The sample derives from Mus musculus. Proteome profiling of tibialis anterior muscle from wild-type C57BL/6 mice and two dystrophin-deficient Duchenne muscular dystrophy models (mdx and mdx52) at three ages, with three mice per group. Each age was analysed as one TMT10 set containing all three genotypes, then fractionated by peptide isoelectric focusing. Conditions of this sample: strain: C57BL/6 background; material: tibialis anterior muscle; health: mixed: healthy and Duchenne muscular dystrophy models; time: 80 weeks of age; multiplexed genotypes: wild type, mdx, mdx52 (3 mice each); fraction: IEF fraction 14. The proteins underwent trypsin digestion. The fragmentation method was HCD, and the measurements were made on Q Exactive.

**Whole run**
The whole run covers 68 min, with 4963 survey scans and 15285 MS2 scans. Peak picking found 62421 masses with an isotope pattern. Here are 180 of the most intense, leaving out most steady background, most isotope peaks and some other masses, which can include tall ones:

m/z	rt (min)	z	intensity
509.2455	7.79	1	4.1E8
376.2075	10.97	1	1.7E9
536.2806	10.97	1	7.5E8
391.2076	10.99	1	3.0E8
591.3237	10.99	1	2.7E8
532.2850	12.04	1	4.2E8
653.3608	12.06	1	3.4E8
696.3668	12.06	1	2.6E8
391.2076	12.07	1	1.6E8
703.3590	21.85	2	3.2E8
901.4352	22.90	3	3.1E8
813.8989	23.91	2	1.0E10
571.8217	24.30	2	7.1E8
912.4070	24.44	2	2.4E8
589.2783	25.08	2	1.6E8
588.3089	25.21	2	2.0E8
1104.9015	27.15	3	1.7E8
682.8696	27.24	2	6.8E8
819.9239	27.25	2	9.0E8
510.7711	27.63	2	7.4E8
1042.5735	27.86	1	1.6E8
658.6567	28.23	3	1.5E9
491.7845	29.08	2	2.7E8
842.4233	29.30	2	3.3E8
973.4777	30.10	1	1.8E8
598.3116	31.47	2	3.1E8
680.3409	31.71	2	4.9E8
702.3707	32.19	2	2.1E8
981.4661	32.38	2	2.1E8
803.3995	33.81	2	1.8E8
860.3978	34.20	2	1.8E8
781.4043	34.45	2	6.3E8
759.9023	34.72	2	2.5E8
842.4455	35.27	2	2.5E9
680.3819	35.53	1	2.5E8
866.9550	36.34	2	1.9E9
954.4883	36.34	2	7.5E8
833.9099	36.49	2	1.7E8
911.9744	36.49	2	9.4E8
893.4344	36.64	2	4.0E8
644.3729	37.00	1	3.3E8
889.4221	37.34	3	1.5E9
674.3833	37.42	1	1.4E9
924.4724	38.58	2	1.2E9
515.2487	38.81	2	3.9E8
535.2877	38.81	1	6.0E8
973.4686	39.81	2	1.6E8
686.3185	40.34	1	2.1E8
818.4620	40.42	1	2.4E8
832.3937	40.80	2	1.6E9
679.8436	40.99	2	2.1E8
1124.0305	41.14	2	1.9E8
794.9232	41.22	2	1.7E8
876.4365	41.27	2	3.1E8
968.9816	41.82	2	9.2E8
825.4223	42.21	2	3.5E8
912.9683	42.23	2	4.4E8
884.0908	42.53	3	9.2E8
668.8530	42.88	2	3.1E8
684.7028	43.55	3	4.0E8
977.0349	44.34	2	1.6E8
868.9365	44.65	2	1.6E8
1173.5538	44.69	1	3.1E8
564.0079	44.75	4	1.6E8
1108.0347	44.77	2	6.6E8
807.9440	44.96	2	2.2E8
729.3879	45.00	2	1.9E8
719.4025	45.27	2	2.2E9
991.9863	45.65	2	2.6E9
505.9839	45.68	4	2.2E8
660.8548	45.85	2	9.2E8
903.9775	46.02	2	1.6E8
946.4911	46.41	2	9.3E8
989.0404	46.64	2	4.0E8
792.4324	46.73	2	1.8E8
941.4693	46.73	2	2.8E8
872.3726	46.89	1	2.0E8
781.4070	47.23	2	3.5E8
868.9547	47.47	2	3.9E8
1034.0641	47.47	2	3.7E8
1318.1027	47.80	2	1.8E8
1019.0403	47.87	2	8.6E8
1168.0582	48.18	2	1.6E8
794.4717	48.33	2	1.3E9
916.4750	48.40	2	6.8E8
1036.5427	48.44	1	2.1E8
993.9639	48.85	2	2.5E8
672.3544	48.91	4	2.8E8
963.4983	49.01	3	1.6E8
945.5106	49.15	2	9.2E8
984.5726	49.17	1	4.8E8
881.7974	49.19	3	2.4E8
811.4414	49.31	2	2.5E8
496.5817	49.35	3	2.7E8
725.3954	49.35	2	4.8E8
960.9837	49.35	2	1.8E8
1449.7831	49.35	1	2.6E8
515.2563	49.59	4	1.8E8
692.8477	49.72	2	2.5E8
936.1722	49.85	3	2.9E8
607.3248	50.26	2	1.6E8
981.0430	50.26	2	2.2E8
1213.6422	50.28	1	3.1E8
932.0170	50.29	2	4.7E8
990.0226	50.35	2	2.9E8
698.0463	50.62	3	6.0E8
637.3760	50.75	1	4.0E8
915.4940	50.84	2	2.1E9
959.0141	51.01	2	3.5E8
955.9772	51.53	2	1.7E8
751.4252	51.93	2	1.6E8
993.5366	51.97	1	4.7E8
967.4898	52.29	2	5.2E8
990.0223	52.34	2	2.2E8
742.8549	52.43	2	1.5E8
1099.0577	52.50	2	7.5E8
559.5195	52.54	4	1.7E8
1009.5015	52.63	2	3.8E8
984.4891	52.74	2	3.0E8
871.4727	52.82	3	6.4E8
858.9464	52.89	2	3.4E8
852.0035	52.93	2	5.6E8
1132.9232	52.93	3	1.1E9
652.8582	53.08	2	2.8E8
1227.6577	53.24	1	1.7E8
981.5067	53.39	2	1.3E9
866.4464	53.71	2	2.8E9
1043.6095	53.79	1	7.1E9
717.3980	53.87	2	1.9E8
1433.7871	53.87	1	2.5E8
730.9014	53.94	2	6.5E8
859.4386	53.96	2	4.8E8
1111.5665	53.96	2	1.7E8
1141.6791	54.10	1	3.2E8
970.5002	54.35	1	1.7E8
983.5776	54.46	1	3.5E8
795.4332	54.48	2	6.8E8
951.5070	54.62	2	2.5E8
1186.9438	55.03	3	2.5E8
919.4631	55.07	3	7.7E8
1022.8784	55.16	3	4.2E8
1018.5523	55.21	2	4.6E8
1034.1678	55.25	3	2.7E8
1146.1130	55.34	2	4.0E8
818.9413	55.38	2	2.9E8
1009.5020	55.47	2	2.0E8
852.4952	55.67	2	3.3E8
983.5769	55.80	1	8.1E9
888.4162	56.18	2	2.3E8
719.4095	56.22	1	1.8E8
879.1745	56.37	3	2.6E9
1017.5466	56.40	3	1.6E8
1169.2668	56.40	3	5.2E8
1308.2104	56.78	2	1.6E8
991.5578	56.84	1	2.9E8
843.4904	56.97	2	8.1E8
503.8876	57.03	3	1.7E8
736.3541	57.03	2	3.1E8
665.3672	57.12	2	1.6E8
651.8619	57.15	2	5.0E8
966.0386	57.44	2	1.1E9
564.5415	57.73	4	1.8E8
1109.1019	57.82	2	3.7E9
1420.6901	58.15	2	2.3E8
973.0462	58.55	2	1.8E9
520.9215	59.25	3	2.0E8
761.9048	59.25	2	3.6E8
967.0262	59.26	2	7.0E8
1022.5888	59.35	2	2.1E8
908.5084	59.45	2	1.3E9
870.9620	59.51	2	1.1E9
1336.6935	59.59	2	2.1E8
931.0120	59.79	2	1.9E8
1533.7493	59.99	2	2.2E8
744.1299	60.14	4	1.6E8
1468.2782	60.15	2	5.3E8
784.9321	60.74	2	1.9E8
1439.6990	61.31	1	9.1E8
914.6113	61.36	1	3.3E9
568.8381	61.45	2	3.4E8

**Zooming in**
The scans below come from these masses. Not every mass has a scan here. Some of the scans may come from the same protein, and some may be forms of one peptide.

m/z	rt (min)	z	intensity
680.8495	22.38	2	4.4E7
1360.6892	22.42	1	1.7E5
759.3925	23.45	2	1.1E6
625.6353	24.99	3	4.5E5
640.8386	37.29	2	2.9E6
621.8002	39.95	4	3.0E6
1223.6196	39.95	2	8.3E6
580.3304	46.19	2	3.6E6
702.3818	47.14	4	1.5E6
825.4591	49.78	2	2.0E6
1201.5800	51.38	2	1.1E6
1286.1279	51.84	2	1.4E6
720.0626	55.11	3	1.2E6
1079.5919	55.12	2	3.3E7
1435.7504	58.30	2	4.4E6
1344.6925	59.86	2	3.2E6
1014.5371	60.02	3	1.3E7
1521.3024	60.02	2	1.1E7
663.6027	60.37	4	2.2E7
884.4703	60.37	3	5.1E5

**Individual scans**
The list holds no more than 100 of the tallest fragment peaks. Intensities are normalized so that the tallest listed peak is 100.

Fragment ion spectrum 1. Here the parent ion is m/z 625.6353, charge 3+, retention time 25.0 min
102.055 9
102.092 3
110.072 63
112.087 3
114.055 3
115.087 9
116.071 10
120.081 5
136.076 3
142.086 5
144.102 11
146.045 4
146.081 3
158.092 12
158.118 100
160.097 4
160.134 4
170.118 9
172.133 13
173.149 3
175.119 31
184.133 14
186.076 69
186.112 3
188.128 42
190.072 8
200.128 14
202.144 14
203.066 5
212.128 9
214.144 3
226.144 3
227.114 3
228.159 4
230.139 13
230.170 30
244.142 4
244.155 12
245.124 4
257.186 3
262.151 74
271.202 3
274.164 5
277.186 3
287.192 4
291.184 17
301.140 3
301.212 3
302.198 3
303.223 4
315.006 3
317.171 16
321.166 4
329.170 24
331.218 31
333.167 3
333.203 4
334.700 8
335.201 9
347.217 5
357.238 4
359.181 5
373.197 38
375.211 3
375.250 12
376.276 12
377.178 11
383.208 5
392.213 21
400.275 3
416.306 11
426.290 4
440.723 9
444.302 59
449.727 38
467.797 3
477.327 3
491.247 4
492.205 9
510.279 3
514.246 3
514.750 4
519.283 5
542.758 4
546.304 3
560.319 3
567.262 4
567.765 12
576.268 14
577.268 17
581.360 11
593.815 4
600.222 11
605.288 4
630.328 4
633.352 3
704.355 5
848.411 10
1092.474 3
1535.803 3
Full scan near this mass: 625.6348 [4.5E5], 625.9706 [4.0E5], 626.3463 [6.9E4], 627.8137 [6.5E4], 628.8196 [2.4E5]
Marked peaks:
175.119: y1 +R
262.151: y2 +S
377.178: y3 +D
492.205: y4 +D
605.288: y5 +I
704.355: y6 +V
848.411: y8 +GS
1092.474: y10 +N(+0.98)E
331.218: b1 +(+229.16)-T
444.302: b2 +L
581.360: b3 +H
291.184: b3++
334.700: b4++ +S
392.213: b5++ +D
449.727: b6++ +N(+0.98)
514.246: b7++ +E
542.758: b8++ +G
158.092: y1-NH3
244.142: y2-H2O
245.124: y2-NH3
426.290: b2-H2O
383.208: b5-H2O++
440.723: b6-H2O++
577.268: b9-H2O++
303.223: a1
416.306: a2
203.066: internal-SD
102.055: imm. E
110.072: imm. H
112.087: imm. R-NH3
230.170: tag ion
514.750: b7++ isotope
Assignment: (+229.16)-TLHSDN(+0.98)EGSVIDDSR
Estimated probability: 99%

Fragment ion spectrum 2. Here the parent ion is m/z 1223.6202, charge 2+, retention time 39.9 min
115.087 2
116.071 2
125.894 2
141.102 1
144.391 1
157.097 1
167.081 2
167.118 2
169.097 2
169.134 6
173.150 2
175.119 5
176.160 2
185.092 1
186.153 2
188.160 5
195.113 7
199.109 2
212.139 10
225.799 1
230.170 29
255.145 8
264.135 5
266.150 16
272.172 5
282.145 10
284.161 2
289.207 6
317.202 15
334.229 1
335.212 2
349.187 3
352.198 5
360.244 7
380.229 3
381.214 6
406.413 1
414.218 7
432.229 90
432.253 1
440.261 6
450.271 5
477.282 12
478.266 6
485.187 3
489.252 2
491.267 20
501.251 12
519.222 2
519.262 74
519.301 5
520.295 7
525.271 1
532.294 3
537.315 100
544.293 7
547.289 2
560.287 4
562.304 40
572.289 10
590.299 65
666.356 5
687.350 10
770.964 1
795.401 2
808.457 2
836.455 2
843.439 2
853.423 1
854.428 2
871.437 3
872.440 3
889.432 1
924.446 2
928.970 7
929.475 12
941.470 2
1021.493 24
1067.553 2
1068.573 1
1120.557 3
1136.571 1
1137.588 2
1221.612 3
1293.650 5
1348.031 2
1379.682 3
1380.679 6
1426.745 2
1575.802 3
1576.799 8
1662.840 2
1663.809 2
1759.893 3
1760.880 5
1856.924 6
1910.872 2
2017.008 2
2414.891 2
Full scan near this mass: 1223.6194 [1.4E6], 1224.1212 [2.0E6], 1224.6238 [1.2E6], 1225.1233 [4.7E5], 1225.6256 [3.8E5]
Marked peaks:
175.119: y1 +R
272.172: y2 +P
440.261: y4 +PA
537.315: y5 +P
666.356: y6 +E
795.401: y7 +E
924.446: y8 +E
1021.493: y9 +P
1120.557: y10 +V
1221.612: y11 +T
1379.682: y13 +SA
1575.802: y15 +PV
1662.840: y16 +S
1759.893: y17 +P
1856.924: y18 +P
928.970: y18++
317.202: b1 +(+229.16)-S
432.229: b2 +D
519.262: b3 +S
590.299: b4 +A
687.350: b5 +P
871.437: b7 +PS
1067.553: b9 +PV
255.145: y2-NH3
414.218: b2-H2O
501.251: b3-H2O
572.289: b4-H2O
853.423: b7-H2O
1136.571: b10-H2O
289.207: a1
491.267: a3
562.304: a4
843.439: a7
141.102: internal-AP-CO
157.097: internal-PS-CO
167.081: internal-PS-H2O
167.118: internal-PP-CO
169.097: internal-AP
185.092: internal-PS
195.113: internal-PP
264.135: internal-PPS-H2O
266.150: internal-APP
282.145: internal-PPS
284.161: internal-SPV
381.214: internal-PSPV
478.266: internal-PPSPV
485.187: internal-PEEE
230.170: tag ion
872.440: b7 isotope
929.475: y18++ isotope
Assignment: (+229.16)-SDSAPPSPVSATVPEEEPPAPR
Estimated probability: 99%

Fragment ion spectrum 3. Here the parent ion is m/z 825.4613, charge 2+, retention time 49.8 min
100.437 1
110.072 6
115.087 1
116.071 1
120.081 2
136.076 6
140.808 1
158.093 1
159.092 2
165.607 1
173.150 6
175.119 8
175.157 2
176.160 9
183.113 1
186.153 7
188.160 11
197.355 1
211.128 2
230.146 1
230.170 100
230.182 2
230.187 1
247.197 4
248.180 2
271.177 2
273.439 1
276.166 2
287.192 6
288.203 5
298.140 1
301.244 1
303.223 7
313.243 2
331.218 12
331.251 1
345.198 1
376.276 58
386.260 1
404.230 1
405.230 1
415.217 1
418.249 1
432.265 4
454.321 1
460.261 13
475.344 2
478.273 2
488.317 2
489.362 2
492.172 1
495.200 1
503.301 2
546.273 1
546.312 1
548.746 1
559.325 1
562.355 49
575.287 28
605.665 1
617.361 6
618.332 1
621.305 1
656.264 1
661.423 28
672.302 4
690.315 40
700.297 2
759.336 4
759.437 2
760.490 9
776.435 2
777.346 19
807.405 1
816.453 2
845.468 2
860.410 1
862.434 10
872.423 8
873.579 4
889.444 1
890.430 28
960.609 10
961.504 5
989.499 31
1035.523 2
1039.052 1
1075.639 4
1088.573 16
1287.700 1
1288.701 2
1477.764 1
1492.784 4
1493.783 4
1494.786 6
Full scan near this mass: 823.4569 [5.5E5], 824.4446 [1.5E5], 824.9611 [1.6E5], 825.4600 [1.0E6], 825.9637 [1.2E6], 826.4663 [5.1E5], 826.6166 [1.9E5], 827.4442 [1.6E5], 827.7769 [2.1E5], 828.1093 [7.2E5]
Marked peaks:
376.276: y1 +K(+229.16)
562.355: y2 +W
661.423: y3 +V
760.490: y4 +V
873.579: y5 +L
960.609: y6 +S
1075.639: y7 +D
331.218: b1 +(+229.16)-T
460.261: b2 +E
575.287: b3 +D
690.315: b4 +D
777.346: b5 +S
890.430: b6 +L
989.499: b7 +V
1088.573: b8 +V
672.302: b4-H2O
759.336: b5-H2O
872.423: b6-H2O
303.223: a1
432.265: a2
862.434: a6
961.504: a7
816.453: prec-H2O++
415.217: internal-DSLV
159.092: imm. W
230.170: tag ion
Assignment: (+229.16)-TEDDSLVVWK(+229.16)
Estimated probability: 99%

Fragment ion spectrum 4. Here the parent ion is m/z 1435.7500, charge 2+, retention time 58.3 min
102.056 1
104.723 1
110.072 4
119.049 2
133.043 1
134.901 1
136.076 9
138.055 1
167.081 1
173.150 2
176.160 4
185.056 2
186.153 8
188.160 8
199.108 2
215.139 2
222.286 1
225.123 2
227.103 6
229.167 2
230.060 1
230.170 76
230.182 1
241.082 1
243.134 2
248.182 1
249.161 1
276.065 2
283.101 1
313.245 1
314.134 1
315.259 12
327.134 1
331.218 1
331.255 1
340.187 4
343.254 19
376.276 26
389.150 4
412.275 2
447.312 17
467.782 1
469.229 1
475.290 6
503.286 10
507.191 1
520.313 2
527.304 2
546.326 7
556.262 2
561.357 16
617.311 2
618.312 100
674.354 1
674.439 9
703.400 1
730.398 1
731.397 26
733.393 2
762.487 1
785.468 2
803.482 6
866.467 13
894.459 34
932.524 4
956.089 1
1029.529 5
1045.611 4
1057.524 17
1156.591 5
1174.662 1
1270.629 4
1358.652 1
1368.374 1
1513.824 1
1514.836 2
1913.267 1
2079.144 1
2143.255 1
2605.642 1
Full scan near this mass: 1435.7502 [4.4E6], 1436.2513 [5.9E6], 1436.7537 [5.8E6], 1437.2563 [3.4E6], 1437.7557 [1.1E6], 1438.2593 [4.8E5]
Marked peaks:
376.276: y1 +K(+229.16)
447.312: y2 +A
561.357: y3 +N
674.439: y4 +L
803.482: y5 +E
932.524: y6 +E
1045.611: y7 +L
1174.662: y8 +E
1513.824: y11 +PEL
343.254: b1 +(+229.16)-L
503.286: b2 +C(+57.02)
618.312: b3 +D
731.397: b4 +L
894.459: b5 +Y
1057.524: b6 +Y
1156.591: b7 +V
1270.629: b8 +N
785.468: y5-H2O
315.259: a1
475.290: a2
703.400: a4
866.467: a5
1029.529: a6
199.108: internal-PE-CO
215.139: internal-EL-CO
225.123: internal-EL-H2O
227.103: internal-PE
243.134: internal-EL
276.065: internal-C(+57.02)D
314.134: internal-SPE
327.134: internal-YY
340.187: internal-PEL
389.150: internal-C(+57.02)DL
469.229: internal-PELE
102.056: imm. E
133.043: imm. C(cam)
136.076: imm. Y
230.170: tag ion
1514.836: y11 isotope
Assignment: (+229.16)-LC(+57.02)DLYYVNSPELELEELNAK(+229.16)
Estimated probability: 99%

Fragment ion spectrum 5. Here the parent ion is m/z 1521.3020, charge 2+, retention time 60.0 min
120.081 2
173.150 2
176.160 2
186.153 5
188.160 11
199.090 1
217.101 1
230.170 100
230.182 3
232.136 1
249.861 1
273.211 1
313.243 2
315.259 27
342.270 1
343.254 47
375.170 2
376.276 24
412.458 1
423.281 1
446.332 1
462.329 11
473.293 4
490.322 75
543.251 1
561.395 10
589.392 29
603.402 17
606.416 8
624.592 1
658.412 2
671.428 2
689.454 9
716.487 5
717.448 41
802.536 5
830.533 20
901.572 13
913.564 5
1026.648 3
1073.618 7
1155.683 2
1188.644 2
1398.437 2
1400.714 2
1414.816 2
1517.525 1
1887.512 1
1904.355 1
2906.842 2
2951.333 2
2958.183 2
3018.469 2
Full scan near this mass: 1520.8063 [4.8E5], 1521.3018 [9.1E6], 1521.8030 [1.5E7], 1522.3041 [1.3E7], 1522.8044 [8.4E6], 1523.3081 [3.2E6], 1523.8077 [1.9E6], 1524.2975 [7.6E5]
Marked peaks:
376.276: y1 +K(+229.16)
603.402: y3 +LN
716.487: y4 +I
343.254: b1 +(+229.16)-L
490.322: b2 +F
589.392: b3 +V
717.448: b4 +Q
830.533: b5 +L
901.572: b6 +A
1073.618: b8 +GD
1188.644: b9 +D
473.293: y2-NH3
913.564: y6-CH4SO
1026.648: y7-CH4SO
1414.816: y11-CH4SO
315.259: a1
462.329: a2
561.395: a3
689.454: a4
802.536: a5
375.170: internal-LM(+15.99)N
120.081: imm. F
230.170: tag ion
Assignment: (+229.16)-LFVQLAGDDM(+15.99)EVSATELM(+15.99)NILNK(+229.16)
Estimated probability: 99%

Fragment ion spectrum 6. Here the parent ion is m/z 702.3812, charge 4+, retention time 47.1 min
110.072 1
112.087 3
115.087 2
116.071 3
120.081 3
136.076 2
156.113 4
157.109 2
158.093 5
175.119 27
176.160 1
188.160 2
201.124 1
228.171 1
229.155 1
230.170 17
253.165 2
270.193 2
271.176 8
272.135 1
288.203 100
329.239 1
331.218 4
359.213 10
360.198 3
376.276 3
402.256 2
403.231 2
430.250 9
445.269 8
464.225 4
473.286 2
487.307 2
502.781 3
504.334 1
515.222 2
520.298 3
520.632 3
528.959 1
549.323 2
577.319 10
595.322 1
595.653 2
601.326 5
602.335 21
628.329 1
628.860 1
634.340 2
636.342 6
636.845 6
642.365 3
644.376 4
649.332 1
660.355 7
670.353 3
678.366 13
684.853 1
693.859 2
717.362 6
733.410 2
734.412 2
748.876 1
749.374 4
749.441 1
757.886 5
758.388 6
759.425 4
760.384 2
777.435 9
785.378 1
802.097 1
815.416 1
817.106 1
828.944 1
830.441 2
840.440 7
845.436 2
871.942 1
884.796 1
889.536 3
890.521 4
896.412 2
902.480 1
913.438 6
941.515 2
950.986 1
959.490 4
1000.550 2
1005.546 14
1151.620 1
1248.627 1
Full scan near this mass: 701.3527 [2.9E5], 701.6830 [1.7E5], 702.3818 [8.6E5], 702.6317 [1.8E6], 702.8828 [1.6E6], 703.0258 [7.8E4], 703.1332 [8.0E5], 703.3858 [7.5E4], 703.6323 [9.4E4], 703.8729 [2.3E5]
Marked peaks:
175.119: y1 +R
288.203: y2 +L
403.231: y3 +D
889.536: y5 +K(+229.16)E
445.269: y5++
502.781: y6++ +D
644.376: y9++ +GII
520.298: y11+++ +RD
601.326: y13+++ +QN(+0.98)
359.213: b1 +(+229.16)-E
430.250: b2 +A
577.319: b3 +F
678.366: b4 +T
777.435: b5 +V
890.521: b6 +I
1005.546: b7 +D
1248.627: b9 +QN(+0.98)
760.384: b11++ +RD
845.436: b13++ +GI
959.490: b15++ +ID
802.097: b17+++ +K(+229.16)E
840.440: b18+++ +D
157.109: y1-H2O
158.093: y1-NH3
270.193: y2-H2O
271.176: y2-NH3
828.944: y12-NH3++
660.355: b4-H2O
759.425: b5-H2O
693.859: b10-H2O++
950.986: b15-NH3++
331.218: a1
402.256: a2
549.323: a3
749.441: a5
201.124: internal-TV
272.135: internal-N(+0.98)R
487.307: internal-K(+229.16)E
515.222: internal-DQN(+0.98)R
602.335: internal-DK(+229.16)E
717.362: internal-DK(+229.16)ED
112.087: imm. R-NH3
120.081: imm. F
230.170: tag ion
520.632: y11+++ isotope
Assignment: (+229.16)-EAFTVIDQN(+0.98)RDGIIDK(+229.16)EDLR
Estimated probability: 80%
Lower-ranked matches: (+229.16)-EAFTVIDQ(+0.98)NRDGIIDK(+229.16)EDLR - 20%
The doubt is over which residue is modified.

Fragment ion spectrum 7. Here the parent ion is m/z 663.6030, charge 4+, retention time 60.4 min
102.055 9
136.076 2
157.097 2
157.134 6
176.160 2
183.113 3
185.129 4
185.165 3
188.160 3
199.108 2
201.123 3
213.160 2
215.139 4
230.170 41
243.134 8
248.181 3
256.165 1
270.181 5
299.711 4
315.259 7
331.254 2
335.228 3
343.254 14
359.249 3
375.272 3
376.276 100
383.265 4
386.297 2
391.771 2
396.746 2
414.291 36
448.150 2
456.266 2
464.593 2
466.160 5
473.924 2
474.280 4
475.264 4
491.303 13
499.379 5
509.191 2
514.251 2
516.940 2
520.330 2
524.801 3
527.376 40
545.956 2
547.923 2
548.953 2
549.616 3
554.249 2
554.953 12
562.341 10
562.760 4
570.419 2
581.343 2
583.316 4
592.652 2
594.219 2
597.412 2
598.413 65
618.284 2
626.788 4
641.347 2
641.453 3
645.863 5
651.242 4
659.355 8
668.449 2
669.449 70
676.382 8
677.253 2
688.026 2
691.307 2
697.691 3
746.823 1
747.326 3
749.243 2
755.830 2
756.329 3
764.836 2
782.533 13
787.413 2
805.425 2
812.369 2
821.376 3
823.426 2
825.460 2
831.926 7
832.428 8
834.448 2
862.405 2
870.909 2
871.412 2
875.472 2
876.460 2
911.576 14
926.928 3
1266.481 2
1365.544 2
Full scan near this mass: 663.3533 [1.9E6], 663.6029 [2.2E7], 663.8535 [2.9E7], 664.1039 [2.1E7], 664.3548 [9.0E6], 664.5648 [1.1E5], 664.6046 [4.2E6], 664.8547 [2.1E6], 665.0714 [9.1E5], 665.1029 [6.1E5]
Marked peaks:
376.276: y1 +K(+229.16)
491.303: y2 +D
562.341: y3 +A
676.382: y4 +N
805.425: y5 +E
876.460: y6 +A
764.836: y11++
821.376: y12++ +L
870.909: y13++ +V
343.254: b1 +(+229.16)-I
414.291: b2 +A
527.376: b3 +I
598.413: b4 +A
669.449: b5 +A
782.533: b6 +L
911.576: b7 +E
359.249: y1-NH3
474.280: y2-NH3
787.413: y5-H2O
755.830: y11-H2O++
756.329: y11-NH3++
812.369: y12-H2O++
862.405: y13-NH3++
926.928: y14-NH3++
315.259: a1
386.297: a2
499.379: a3
570.419: a4
641.453: a5
157.134: internal-AI-CO
185.129: internal-AI
185.165: internal-VL-CO
213.160: internal-VL
215.139: internal-LE-CO
243.134: internal-LE
256.165: internal-AIA
509.191: internal-EVLE(+37.95)
102.055: imm. E
230.170: tag ion
871.412: y13++ isotope
Assignment: (+229.16)-IAIAALEVLEEENLAENADK(+229.16) with a calcium ion in place of two protons (+37.947 Da) (unlocalised)
Estimated probability: 90%

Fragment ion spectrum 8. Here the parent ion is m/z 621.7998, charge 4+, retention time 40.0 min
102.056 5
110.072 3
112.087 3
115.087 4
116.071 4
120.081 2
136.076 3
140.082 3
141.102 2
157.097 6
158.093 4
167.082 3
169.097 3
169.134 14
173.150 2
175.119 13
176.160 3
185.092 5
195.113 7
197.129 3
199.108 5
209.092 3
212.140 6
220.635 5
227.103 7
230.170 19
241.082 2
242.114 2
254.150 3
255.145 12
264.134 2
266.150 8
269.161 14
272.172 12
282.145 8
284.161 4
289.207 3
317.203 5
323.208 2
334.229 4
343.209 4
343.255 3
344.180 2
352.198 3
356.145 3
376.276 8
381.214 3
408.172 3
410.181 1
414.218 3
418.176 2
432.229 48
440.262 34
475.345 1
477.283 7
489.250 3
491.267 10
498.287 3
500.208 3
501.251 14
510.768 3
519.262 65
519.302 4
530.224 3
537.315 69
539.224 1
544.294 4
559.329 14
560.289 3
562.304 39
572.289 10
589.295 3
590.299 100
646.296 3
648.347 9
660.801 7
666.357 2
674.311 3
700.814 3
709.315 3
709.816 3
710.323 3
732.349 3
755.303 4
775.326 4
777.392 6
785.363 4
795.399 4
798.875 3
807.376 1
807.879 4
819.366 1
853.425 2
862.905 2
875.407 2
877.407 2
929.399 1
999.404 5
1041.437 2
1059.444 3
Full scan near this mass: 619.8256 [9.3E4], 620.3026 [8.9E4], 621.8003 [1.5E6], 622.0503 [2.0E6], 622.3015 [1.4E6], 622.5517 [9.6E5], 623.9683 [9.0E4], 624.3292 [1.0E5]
Against scan 2, the neutral mass is about 37.94 Da heavier. Recurring here: that scan's b3, b4, y1, y2, y4, y5, y6 and y7. Moved by the same mass: scan 2's y9 to 1059.444.
Marked peaks:
175.119: y1 +R
272.172: y2 +P
343.209: y3 +A
440.262: y4 +P
220.635: y4++
537.315: y5 +P
269.161: y5++
666.357: y6 +E
795.399: y7 +E
1059.444: y9 +PE(+37.95)
530.224: y9++
709.315: y13++
807.376: y15++ +PV
317.203: b1 +(+229.16)-S
432.229: b2 +D
519.262: b3 +S
590.299: b4 +A
158.093: y1-NH3
255.145: y2-NH3
648.347: y6-H2O
777.392: y7-H2O
1041.437: y9-H2O
414.218: b2-H2O
501.251: b3-H2O
572.289: b4-H2O
853.425: b7-H2O
289.207: a1
491.267: a3
562.304: a4
141.102: internal-AP-CO
157.097: internal-PS-CO
167.082: internal-PS-H2O
169.097: internal-AP
169.134: internal-PV-CO
185.092: internal-PS
195.113: internal-PP
197.129: internal-PV
199.108: internal-EP-CO
209.092: internal-EP-H2O
227.103: internal-EP
264.134: internal-PPS-H2O
266.150: internal-APP
282.145: internal-PPS
284.161: internal-SPV
356.145: internal-EEP
381.214: internal-PSPV
102.056: imm. E
112.087: imm. R-NH3
230.170: tag ion
709.816: y13++ isotope
710.323: y13++ 2nd isotope
Assignment: (+229.16)-SDSAPPSPVSATVPEEEPPAPR and a calcium ion in place of two protons (+37.947 Da), position not fixed by the fragments
Estimated probability: 90%

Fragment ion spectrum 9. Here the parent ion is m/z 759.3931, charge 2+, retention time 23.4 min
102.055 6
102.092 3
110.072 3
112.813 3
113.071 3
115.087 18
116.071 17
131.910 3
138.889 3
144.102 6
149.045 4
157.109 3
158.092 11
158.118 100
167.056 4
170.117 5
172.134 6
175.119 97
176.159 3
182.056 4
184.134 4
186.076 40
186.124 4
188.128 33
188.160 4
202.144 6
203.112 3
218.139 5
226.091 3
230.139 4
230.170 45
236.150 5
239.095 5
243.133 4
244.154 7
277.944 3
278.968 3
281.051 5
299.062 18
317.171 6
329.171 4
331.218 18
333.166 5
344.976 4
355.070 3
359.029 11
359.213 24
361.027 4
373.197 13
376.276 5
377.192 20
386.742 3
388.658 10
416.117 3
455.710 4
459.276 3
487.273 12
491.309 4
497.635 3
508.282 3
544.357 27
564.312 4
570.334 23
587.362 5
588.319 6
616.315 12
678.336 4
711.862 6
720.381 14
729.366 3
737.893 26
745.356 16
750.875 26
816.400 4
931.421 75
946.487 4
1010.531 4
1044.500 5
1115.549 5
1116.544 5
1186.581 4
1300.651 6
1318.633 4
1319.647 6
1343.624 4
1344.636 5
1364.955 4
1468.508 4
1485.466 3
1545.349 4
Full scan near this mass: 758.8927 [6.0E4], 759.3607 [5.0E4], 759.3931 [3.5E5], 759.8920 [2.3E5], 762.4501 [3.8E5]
Marked peaks:
175.119: y1 +R
331.218: y2 +R
359.213: b1 +(+229.16)-E
487.273: b2 +Q
616.315: b3 +E
745.356: b4 +E
816.400: b5 +A
931.421: b6 +D
1044.500: b7 +I
1115.549: b8 +A
1186.581: b9 +A
157.109: y1-H2O
158.092: y1-NH3
459.276: a2
588.319: a3
102.055: imm. E
230.170: tag ion
1116.544: b8 isotope
Assignment: (+229.16)-EQEEADIAARR at M+1
Estimated probability: 90%

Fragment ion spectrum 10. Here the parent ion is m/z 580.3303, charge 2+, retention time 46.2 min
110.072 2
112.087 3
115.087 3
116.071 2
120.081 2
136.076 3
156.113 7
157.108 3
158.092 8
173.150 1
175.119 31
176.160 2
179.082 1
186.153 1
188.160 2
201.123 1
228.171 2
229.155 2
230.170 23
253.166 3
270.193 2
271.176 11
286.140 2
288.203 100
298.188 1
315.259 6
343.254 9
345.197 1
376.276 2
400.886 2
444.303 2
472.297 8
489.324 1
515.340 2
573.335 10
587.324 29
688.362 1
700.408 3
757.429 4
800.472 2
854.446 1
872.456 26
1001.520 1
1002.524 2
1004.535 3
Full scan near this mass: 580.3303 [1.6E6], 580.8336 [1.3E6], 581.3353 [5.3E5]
Marked peaks:
175.119: y1 +R
288.203: y2 +L
573.335: y5 +LGD
688.362: y6 +D
343.254: b1 +(+229.16)-L
472.297: b2 +E
587.324: b3 +D
700.408: b4 +L
757.429: b5 +G
872.456: b6 +D
157.108: y1-H2O
158.092: y1-NH3
270.193: y2-H2O
271.176: y2-NH3
854.446: b6-H2O
315.259: a1
444.303: a2
286.140: internal-DLG
112.087: imm. R-NH3
230.170: tag ion
Assignment: (+229.16)-LEDLGDLR
Estimated probability: 99%

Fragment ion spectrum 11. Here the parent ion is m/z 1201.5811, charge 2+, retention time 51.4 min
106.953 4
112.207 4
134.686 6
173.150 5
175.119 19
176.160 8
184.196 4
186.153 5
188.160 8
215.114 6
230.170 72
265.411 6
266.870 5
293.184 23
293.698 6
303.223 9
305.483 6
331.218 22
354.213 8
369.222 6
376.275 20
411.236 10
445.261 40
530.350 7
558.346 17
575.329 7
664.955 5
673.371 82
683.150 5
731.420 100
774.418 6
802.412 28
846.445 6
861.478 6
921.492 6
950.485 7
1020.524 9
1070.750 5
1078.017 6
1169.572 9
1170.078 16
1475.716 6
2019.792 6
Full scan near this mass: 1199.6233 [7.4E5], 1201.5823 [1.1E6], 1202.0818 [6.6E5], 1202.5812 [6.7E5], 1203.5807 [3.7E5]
Marked peaks:
175.119: y1 +R
575.329: y5
731.420: y7 +GV
846.445: y8 +D
331.218: b1 +(+229.16)-T
445.261: b2 +N
558.346: b3 +L
673.371: b4 +D
802.412: b5 +E
1020.524: b7 +FA
354.213: y3-NH3
411.236: y4-NH3
303.223: a1
530.350: a3
774.418: a5
1169.572: prec-CH4SO++
230.170: tag ion
1170.078: prec-CH4SO++ isotope
Assignment: (+229.16)-TNLDEFAM(+15.99)GSGSTDGVFGPVR
Estimated probability: 99%

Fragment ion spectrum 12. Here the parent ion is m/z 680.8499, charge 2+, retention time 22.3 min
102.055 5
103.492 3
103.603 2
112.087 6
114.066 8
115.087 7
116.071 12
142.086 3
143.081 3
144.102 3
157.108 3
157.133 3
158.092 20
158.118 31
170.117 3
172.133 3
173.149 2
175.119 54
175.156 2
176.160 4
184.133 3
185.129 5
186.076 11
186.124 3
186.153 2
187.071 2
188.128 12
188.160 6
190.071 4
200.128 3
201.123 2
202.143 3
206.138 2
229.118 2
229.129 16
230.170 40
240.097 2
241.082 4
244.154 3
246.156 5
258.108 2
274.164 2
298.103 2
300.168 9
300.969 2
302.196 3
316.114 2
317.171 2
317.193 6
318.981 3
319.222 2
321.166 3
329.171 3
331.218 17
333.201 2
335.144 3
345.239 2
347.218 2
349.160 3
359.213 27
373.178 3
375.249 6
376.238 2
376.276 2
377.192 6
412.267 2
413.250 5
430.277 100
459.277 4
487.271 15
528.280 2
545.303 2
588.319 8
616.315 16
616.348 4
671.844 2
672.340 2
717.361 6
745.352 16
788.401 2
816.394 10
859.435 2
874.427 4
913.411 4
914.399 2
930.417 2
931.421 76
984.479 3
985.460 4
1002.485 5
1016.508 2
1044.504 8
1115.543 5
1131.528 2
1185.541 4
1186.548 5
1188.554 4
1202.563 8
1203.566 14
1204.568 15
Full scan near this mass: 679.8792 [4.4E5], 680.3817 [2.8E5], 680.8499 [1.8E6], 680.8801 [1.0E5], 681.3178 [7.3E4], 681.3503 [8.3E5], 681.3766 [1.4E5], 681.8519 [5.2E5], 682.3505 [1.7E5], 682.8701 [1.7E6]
Marked peaks:
175.119: y1 +R
246.156: y2 +A
317.193: y3 +A
430.277: y4 +I
545.303: y5 +D
874.427: y8 +EEA
1002.485: y9 +Q
359.213: b1 +(+229.16)-E
487.271: b2 +Q
616.315: b3 +E
745.352: b4 +E
816.394: b5 +A
931.421: b6 +D
1044.504: b7 +I
1115.543: b8 +A
157.108: y1-H2O
158.092: y1-NH3
229.129: y2-NH3
300.168: y3-NH3
412.267: y4-H2O
413.250: y4-NH3
528.280: y5-NH3
984.479: y9-H2O
985.460: y9-NH3
913.411: b6-H2O
914.399: b6-NH3
331.218: a1
459.277: a2
588.319: a3
717.361: a4
788.401: a5
1016.508: a7
671.844: prec-H2O++
672.340: prec-NH3++
115.087: internal-AA-CO
143.081: internal-AA
157.133: internal-IA-CO
185.129: internal-IA
187.071: internal-AD
201.123: internal-DI-CO
229.118: internal-DI
240.097: internal-QE-H2O
258.108: internal-QE
298.103: internal-EAD-H2O
316.114: internal-EAD
102.055: imm. E
112.087: imm. R-NH3
230.170: tag ion
Assignment: (+229.16)-EQEEADIAAR
Estimated probability: 99%

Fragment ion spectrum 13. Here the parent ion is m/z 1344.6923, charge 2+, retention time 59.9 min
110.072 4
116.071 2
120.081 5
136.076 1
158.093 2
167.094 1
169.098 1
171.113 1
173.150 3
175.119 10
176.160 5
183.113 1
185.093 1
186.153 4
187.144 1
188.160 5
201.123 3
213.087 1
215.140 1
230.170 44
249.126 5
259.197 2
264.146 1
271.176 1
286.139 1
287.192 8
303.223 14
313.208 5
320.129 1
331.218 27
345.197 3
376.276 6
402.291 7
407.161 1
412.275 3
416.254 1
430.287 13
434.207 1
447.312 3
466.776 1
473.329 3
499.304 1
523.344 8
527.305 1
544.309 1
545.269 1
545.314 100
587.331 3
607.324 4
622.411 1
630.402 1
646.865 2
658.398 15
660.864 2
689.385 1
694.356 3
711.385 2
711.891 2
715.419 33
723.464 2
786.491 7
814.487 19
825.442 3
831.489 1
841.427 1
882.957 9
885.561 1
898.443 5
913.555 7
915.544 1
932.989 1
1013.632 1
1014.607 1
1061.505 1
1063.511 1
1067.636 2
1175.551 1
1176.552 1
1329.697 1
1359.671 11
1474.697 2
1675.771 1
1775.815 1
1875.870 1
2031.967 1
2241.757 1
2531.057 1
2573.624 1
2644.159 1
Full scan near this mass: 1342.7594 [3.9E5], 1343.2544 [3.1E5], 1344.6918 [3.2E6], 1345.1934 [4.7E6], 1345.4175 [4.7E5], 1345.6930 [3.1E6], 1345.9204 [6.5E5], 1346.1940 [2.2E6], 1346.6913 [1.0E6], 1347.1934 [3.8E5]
Marked peaks:
175.119: y1 +R
607.324: y5
694.356: y6 +S
841.427: y7 +F
898.443: y8 +G
1061.505: y9 +Y
1175.551: y10 +N
1359.671: y12 +AL
1474.697: y13 +D
1775.815: y16 +TAE
331.218: b1 +(+229.16)-T
430.287: b2 +V
545.314: b3 +D
658.398: b4 +I
715.419: b5 +G
814.487: b6 +V
913.555: b7 +V
1014.607: b8 +T
158.093: y1-NH3
271.176: y2-NH3
434.207: y3-NH3
412.275: b2-H2O
527.305: b3-H2O
1067.636: b9-H2O
303.223: a1
402.291: a2
630.402: a4
786.491: a6
885.561: a7
171.113: internal-IG
183.113: internal-VT-H2O
201.123: internal-VT
286.139: internal-DIG
320.129: internal-GVM(+31.99)
407.161: internal-SGVM(+31.99)
120.081: imm. F
136.076: imm. Y
230.170: tag ion
1176.552: y10 isotope
Assignment: (+229.16)-TVDIGVVTAEDALNYGFSGVM(+31.99)LR
Estimated probability: 90%

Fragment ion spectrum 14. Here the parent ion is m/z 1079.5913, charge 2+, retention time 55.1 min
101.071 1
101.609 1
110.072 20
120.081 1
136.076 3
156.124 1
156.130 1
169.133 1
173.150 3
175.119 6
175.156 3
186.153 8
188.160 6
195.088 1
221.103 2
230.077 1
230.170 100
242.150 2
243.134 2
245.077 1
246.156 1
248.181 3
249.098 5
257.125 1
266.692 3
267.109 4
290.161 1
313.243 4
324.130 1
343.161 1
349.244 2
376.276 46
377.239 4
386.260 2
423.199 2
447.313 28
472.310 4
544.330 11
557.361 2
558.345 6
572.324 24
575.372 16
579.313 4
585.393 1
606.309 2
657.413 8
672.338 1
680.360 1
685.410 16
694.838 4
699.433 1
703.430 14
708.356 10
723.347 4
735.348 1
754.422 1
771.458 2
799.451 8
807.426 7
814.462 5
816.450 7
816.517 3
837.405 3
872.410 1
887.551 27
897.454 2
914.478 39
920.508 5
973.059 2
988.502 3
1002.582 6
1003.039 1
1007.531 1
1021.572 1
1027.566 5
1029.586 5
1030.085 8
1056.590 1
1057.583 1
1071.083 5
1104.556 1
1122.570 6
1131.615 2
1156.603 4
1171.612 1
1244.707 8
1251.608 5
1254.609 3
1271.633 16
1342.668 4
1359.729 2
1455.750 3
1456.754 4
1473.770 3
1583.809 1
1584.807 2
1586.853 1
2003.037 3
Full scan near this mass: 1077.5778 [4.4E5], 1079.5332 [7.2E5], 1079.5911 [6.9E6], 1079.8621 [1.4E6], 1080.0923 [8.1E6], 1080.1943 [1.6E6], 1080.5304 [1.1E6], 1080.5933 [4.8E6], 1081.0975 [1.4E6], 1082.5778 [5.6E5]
Marked peaks:
376.276: y1 +K(+229.16)
447.313: y2 +A
575.372: y3 +Q
703.430: y4 +Q
816.517: y5 +L
887.551: y6 +A
1002.582: y7 +D
1131.615: y8 +E
1244.707: y9 +L
1359.729: y10 +D
1473.770: y11 +N
1586.853: y12 +L
572.324: b2 +(+229.16)-NK(+100.02)
685.410: b3 +L
799.451: b4 +N
914.478: b5 +D
1027.566: b6 +L
1156.603: b7 +E
1271.633: b8 +D
1342.668: b9 +A
1455.750: b10 +L
1583.809: b11 +Q
557.361: y3-H2O
558.345: y3-NH3
1456.754: y11-NH3
897.454: b5-NH3
1254.609: b8-NH3
544.330: a2
657.413: a3
771.458: a4
1071.083: prec-NH3++
230.077: internal-ND
242.150: internal-LQ
243.134: internal-LE
245.077: internal-ED
257.125: internal-QQ
343.161: internal-LND
101.071: imm. Q
230.170: tag ion
1584.807: b11 isotope
Assignment: (+229.16)-NK(+100.02)LNDLEDALQQAK(+229.16)
Estimated probability: 90%

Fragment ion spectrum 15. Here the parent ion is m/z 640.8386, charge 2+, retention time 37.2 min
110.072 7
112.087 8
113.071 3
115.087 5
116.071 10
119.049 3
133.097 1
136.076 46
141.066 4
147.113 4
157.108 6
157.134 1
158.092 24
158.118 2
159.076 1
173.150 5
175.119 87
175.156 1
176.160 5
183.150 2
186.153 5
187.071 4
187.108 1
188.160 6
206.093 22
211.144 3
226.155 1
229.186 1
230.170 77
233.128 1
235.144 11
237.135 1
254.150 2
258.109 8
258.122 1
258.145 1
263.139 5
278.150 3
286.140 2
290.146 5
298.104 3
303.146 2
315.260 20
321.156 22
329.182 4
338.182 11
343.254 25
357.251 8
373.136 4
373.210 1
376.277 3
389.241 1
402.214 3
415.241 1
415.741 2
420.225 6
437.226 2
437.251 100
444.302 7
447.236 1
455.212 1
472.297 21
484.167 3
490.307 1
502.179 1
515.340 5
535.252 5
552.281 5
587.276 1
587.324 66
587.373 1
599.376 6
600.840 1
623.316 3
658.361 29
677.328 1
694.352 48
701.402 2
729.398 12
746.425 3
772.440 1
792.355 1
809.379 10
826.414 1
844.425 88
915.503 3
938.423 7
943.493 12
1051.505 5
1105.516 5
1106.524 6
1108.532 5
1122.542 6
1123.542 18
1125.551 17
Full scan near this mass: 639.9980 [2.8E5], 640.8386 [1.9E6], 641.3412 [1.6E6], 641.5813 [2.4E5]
Marked peaks:
175.119: y1 +R
338.182: y2 +Y
437.251: y3 +V
552.281: y4 +D
623.316: y5 +A
694.352: y6 +A
809.379: y7 +D
938.423: y8 +E
343.254: b1 +(+229.16)-L
472.297: b2 +E
587.324: b3 +D
658.361: b4 +A
729.398: b5 +A
844.425: b6 +D
943.493: b7 +V
157.108: y1-H2O
158.092: y1-NH3
321.156: y2-NH3
420.225: y3-NH3
535.252: y4-NH3
677.328: y6-NH3
792.355: y7-NH3
826.414: b6-H2O
315.260: a1
444.302: a2
701.402: a5
915.503: a7
159.076: internal-DA-CO
187.071: internal-DA
235.144: internal-VY-CO
258.109: internal-DAA
263.139: internal-VY
286.140: internal-ADV
373.136: internal-DAAD
112.087: imm. R-NH3
136.076: imm. Y
230.170: tag ion
Assignment: (+229.16)-LEDAADVYR
Estimated probability: 99%

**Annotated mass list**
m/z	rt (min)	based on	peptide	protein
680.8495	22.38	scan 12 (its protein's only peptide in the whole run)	(+229.16)-EQEEADIAAR	Sorbs1 (rests on one peptide)
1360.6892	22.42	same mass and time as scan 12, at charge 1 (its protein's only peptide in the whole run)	(+229.16)-EQEEADIAAR	Sorbs1 (rests on one peptide)
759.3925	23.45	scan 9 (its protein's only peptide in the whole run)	(+229.16)-EQEEADIAARR at M+1	Sorbs1 (rests on one peptide)
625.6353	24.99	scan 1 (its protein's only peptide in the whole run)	(+229.16)-TLHSDN(+0.98)EGSVIDDSR	Aip (rests on one peptide)
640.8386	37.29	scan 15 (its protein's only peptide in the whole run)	(+229.16)-LEDAADVYR	Naa15 (rests on one peptide)
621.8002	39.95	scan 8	(+229.16)-SDSAPPSPVSATVPEEEPPAPR + a calcium ion in place of two protons (+37.947 Da) (site open)	Jph2
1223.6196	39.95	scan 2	(+229.16)-SDSAPPSPVSATVPEEEPPAPR	Jph2
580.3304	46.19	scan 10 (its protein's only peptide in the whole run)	(+229.16)-LEDLGDLR	Hook3 (rests on one peptide)
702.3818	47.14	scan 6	(+229.16)-EAFTVIDQN(+0.98)RDGIIDK(+229.16)EDLR (site uncertain)	Myl11
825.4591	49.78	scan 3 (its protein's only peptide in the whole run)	(+229.16)-TEDDSLVVWK(+229.16)	Nek9 (rests on one peptide)
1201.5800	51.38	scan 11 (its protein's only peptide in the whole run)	(+229.16)-TNLDEFAM(+15.99)GSGSTDGVFGPVR	Qrsl1 (rests on one peptide)
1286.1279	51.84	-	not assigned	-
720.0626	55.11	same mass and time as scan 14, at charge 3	(+229.16)-NK(+100.02)LNDLEDALQQAK(+229.16)	KRT1 of Homo sapiens (or a close relative), a contaminant
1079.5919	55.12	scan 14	(+229.16)-NK(+100.02)LNDLEDALQQAK(+229.16)	KRT1 of Homo sapiens (or a close relative), a contaminant
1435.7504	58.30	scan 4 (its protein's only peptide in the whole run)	(+229.16)-LC(+57.02)DLYYVNSPELELEELNAK(+229.16)	Pdk1 (rests on one peptide)
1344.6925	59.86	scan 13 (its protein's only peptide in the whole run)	(+229.16)-TVDIGVVTAEDALNYGFSGVM(+31.99)LR	Ndufs2 (rests on one peptide)
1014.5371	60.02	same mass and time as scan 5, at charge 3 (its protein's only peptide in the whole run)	(+229.16)-LFVQLAGDDM(+15.99)EVSATELM(+15.99)NILNK(+229.16)	Capns1 (rests on one peptide)
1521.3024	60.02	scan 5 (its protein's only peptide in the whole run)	(+229.16)-LFVQLAGDDM(+15.99)EVSATELM(+15.99)NILNK(+229.16)	Capns1 (rests on one peptide)
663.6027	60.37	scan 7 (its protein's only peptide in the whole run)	(+229.16)-IAIAALEVLEEENLAENADK(+229.16) and a calcium ion in place of two protons (+37.947 Da), position not fixed by the fragments	Oat (rests on one peptide)
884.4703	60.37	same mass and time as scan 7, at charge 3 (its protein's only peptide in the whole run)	(+229.16)-IAIAALEVLEEENLAENADK(+229.16) with a calcium ion in place of two protons (+37.947 Da) (unlocalised)	Oat (rests on one peptide)

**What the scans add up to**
- Scans 9 and 12: 2 peptides of Sorbin and SH3 domain-containing protein 1 (Sorbs1, Q62417). These scans cover residues 1006-1016 of its 1290 residues.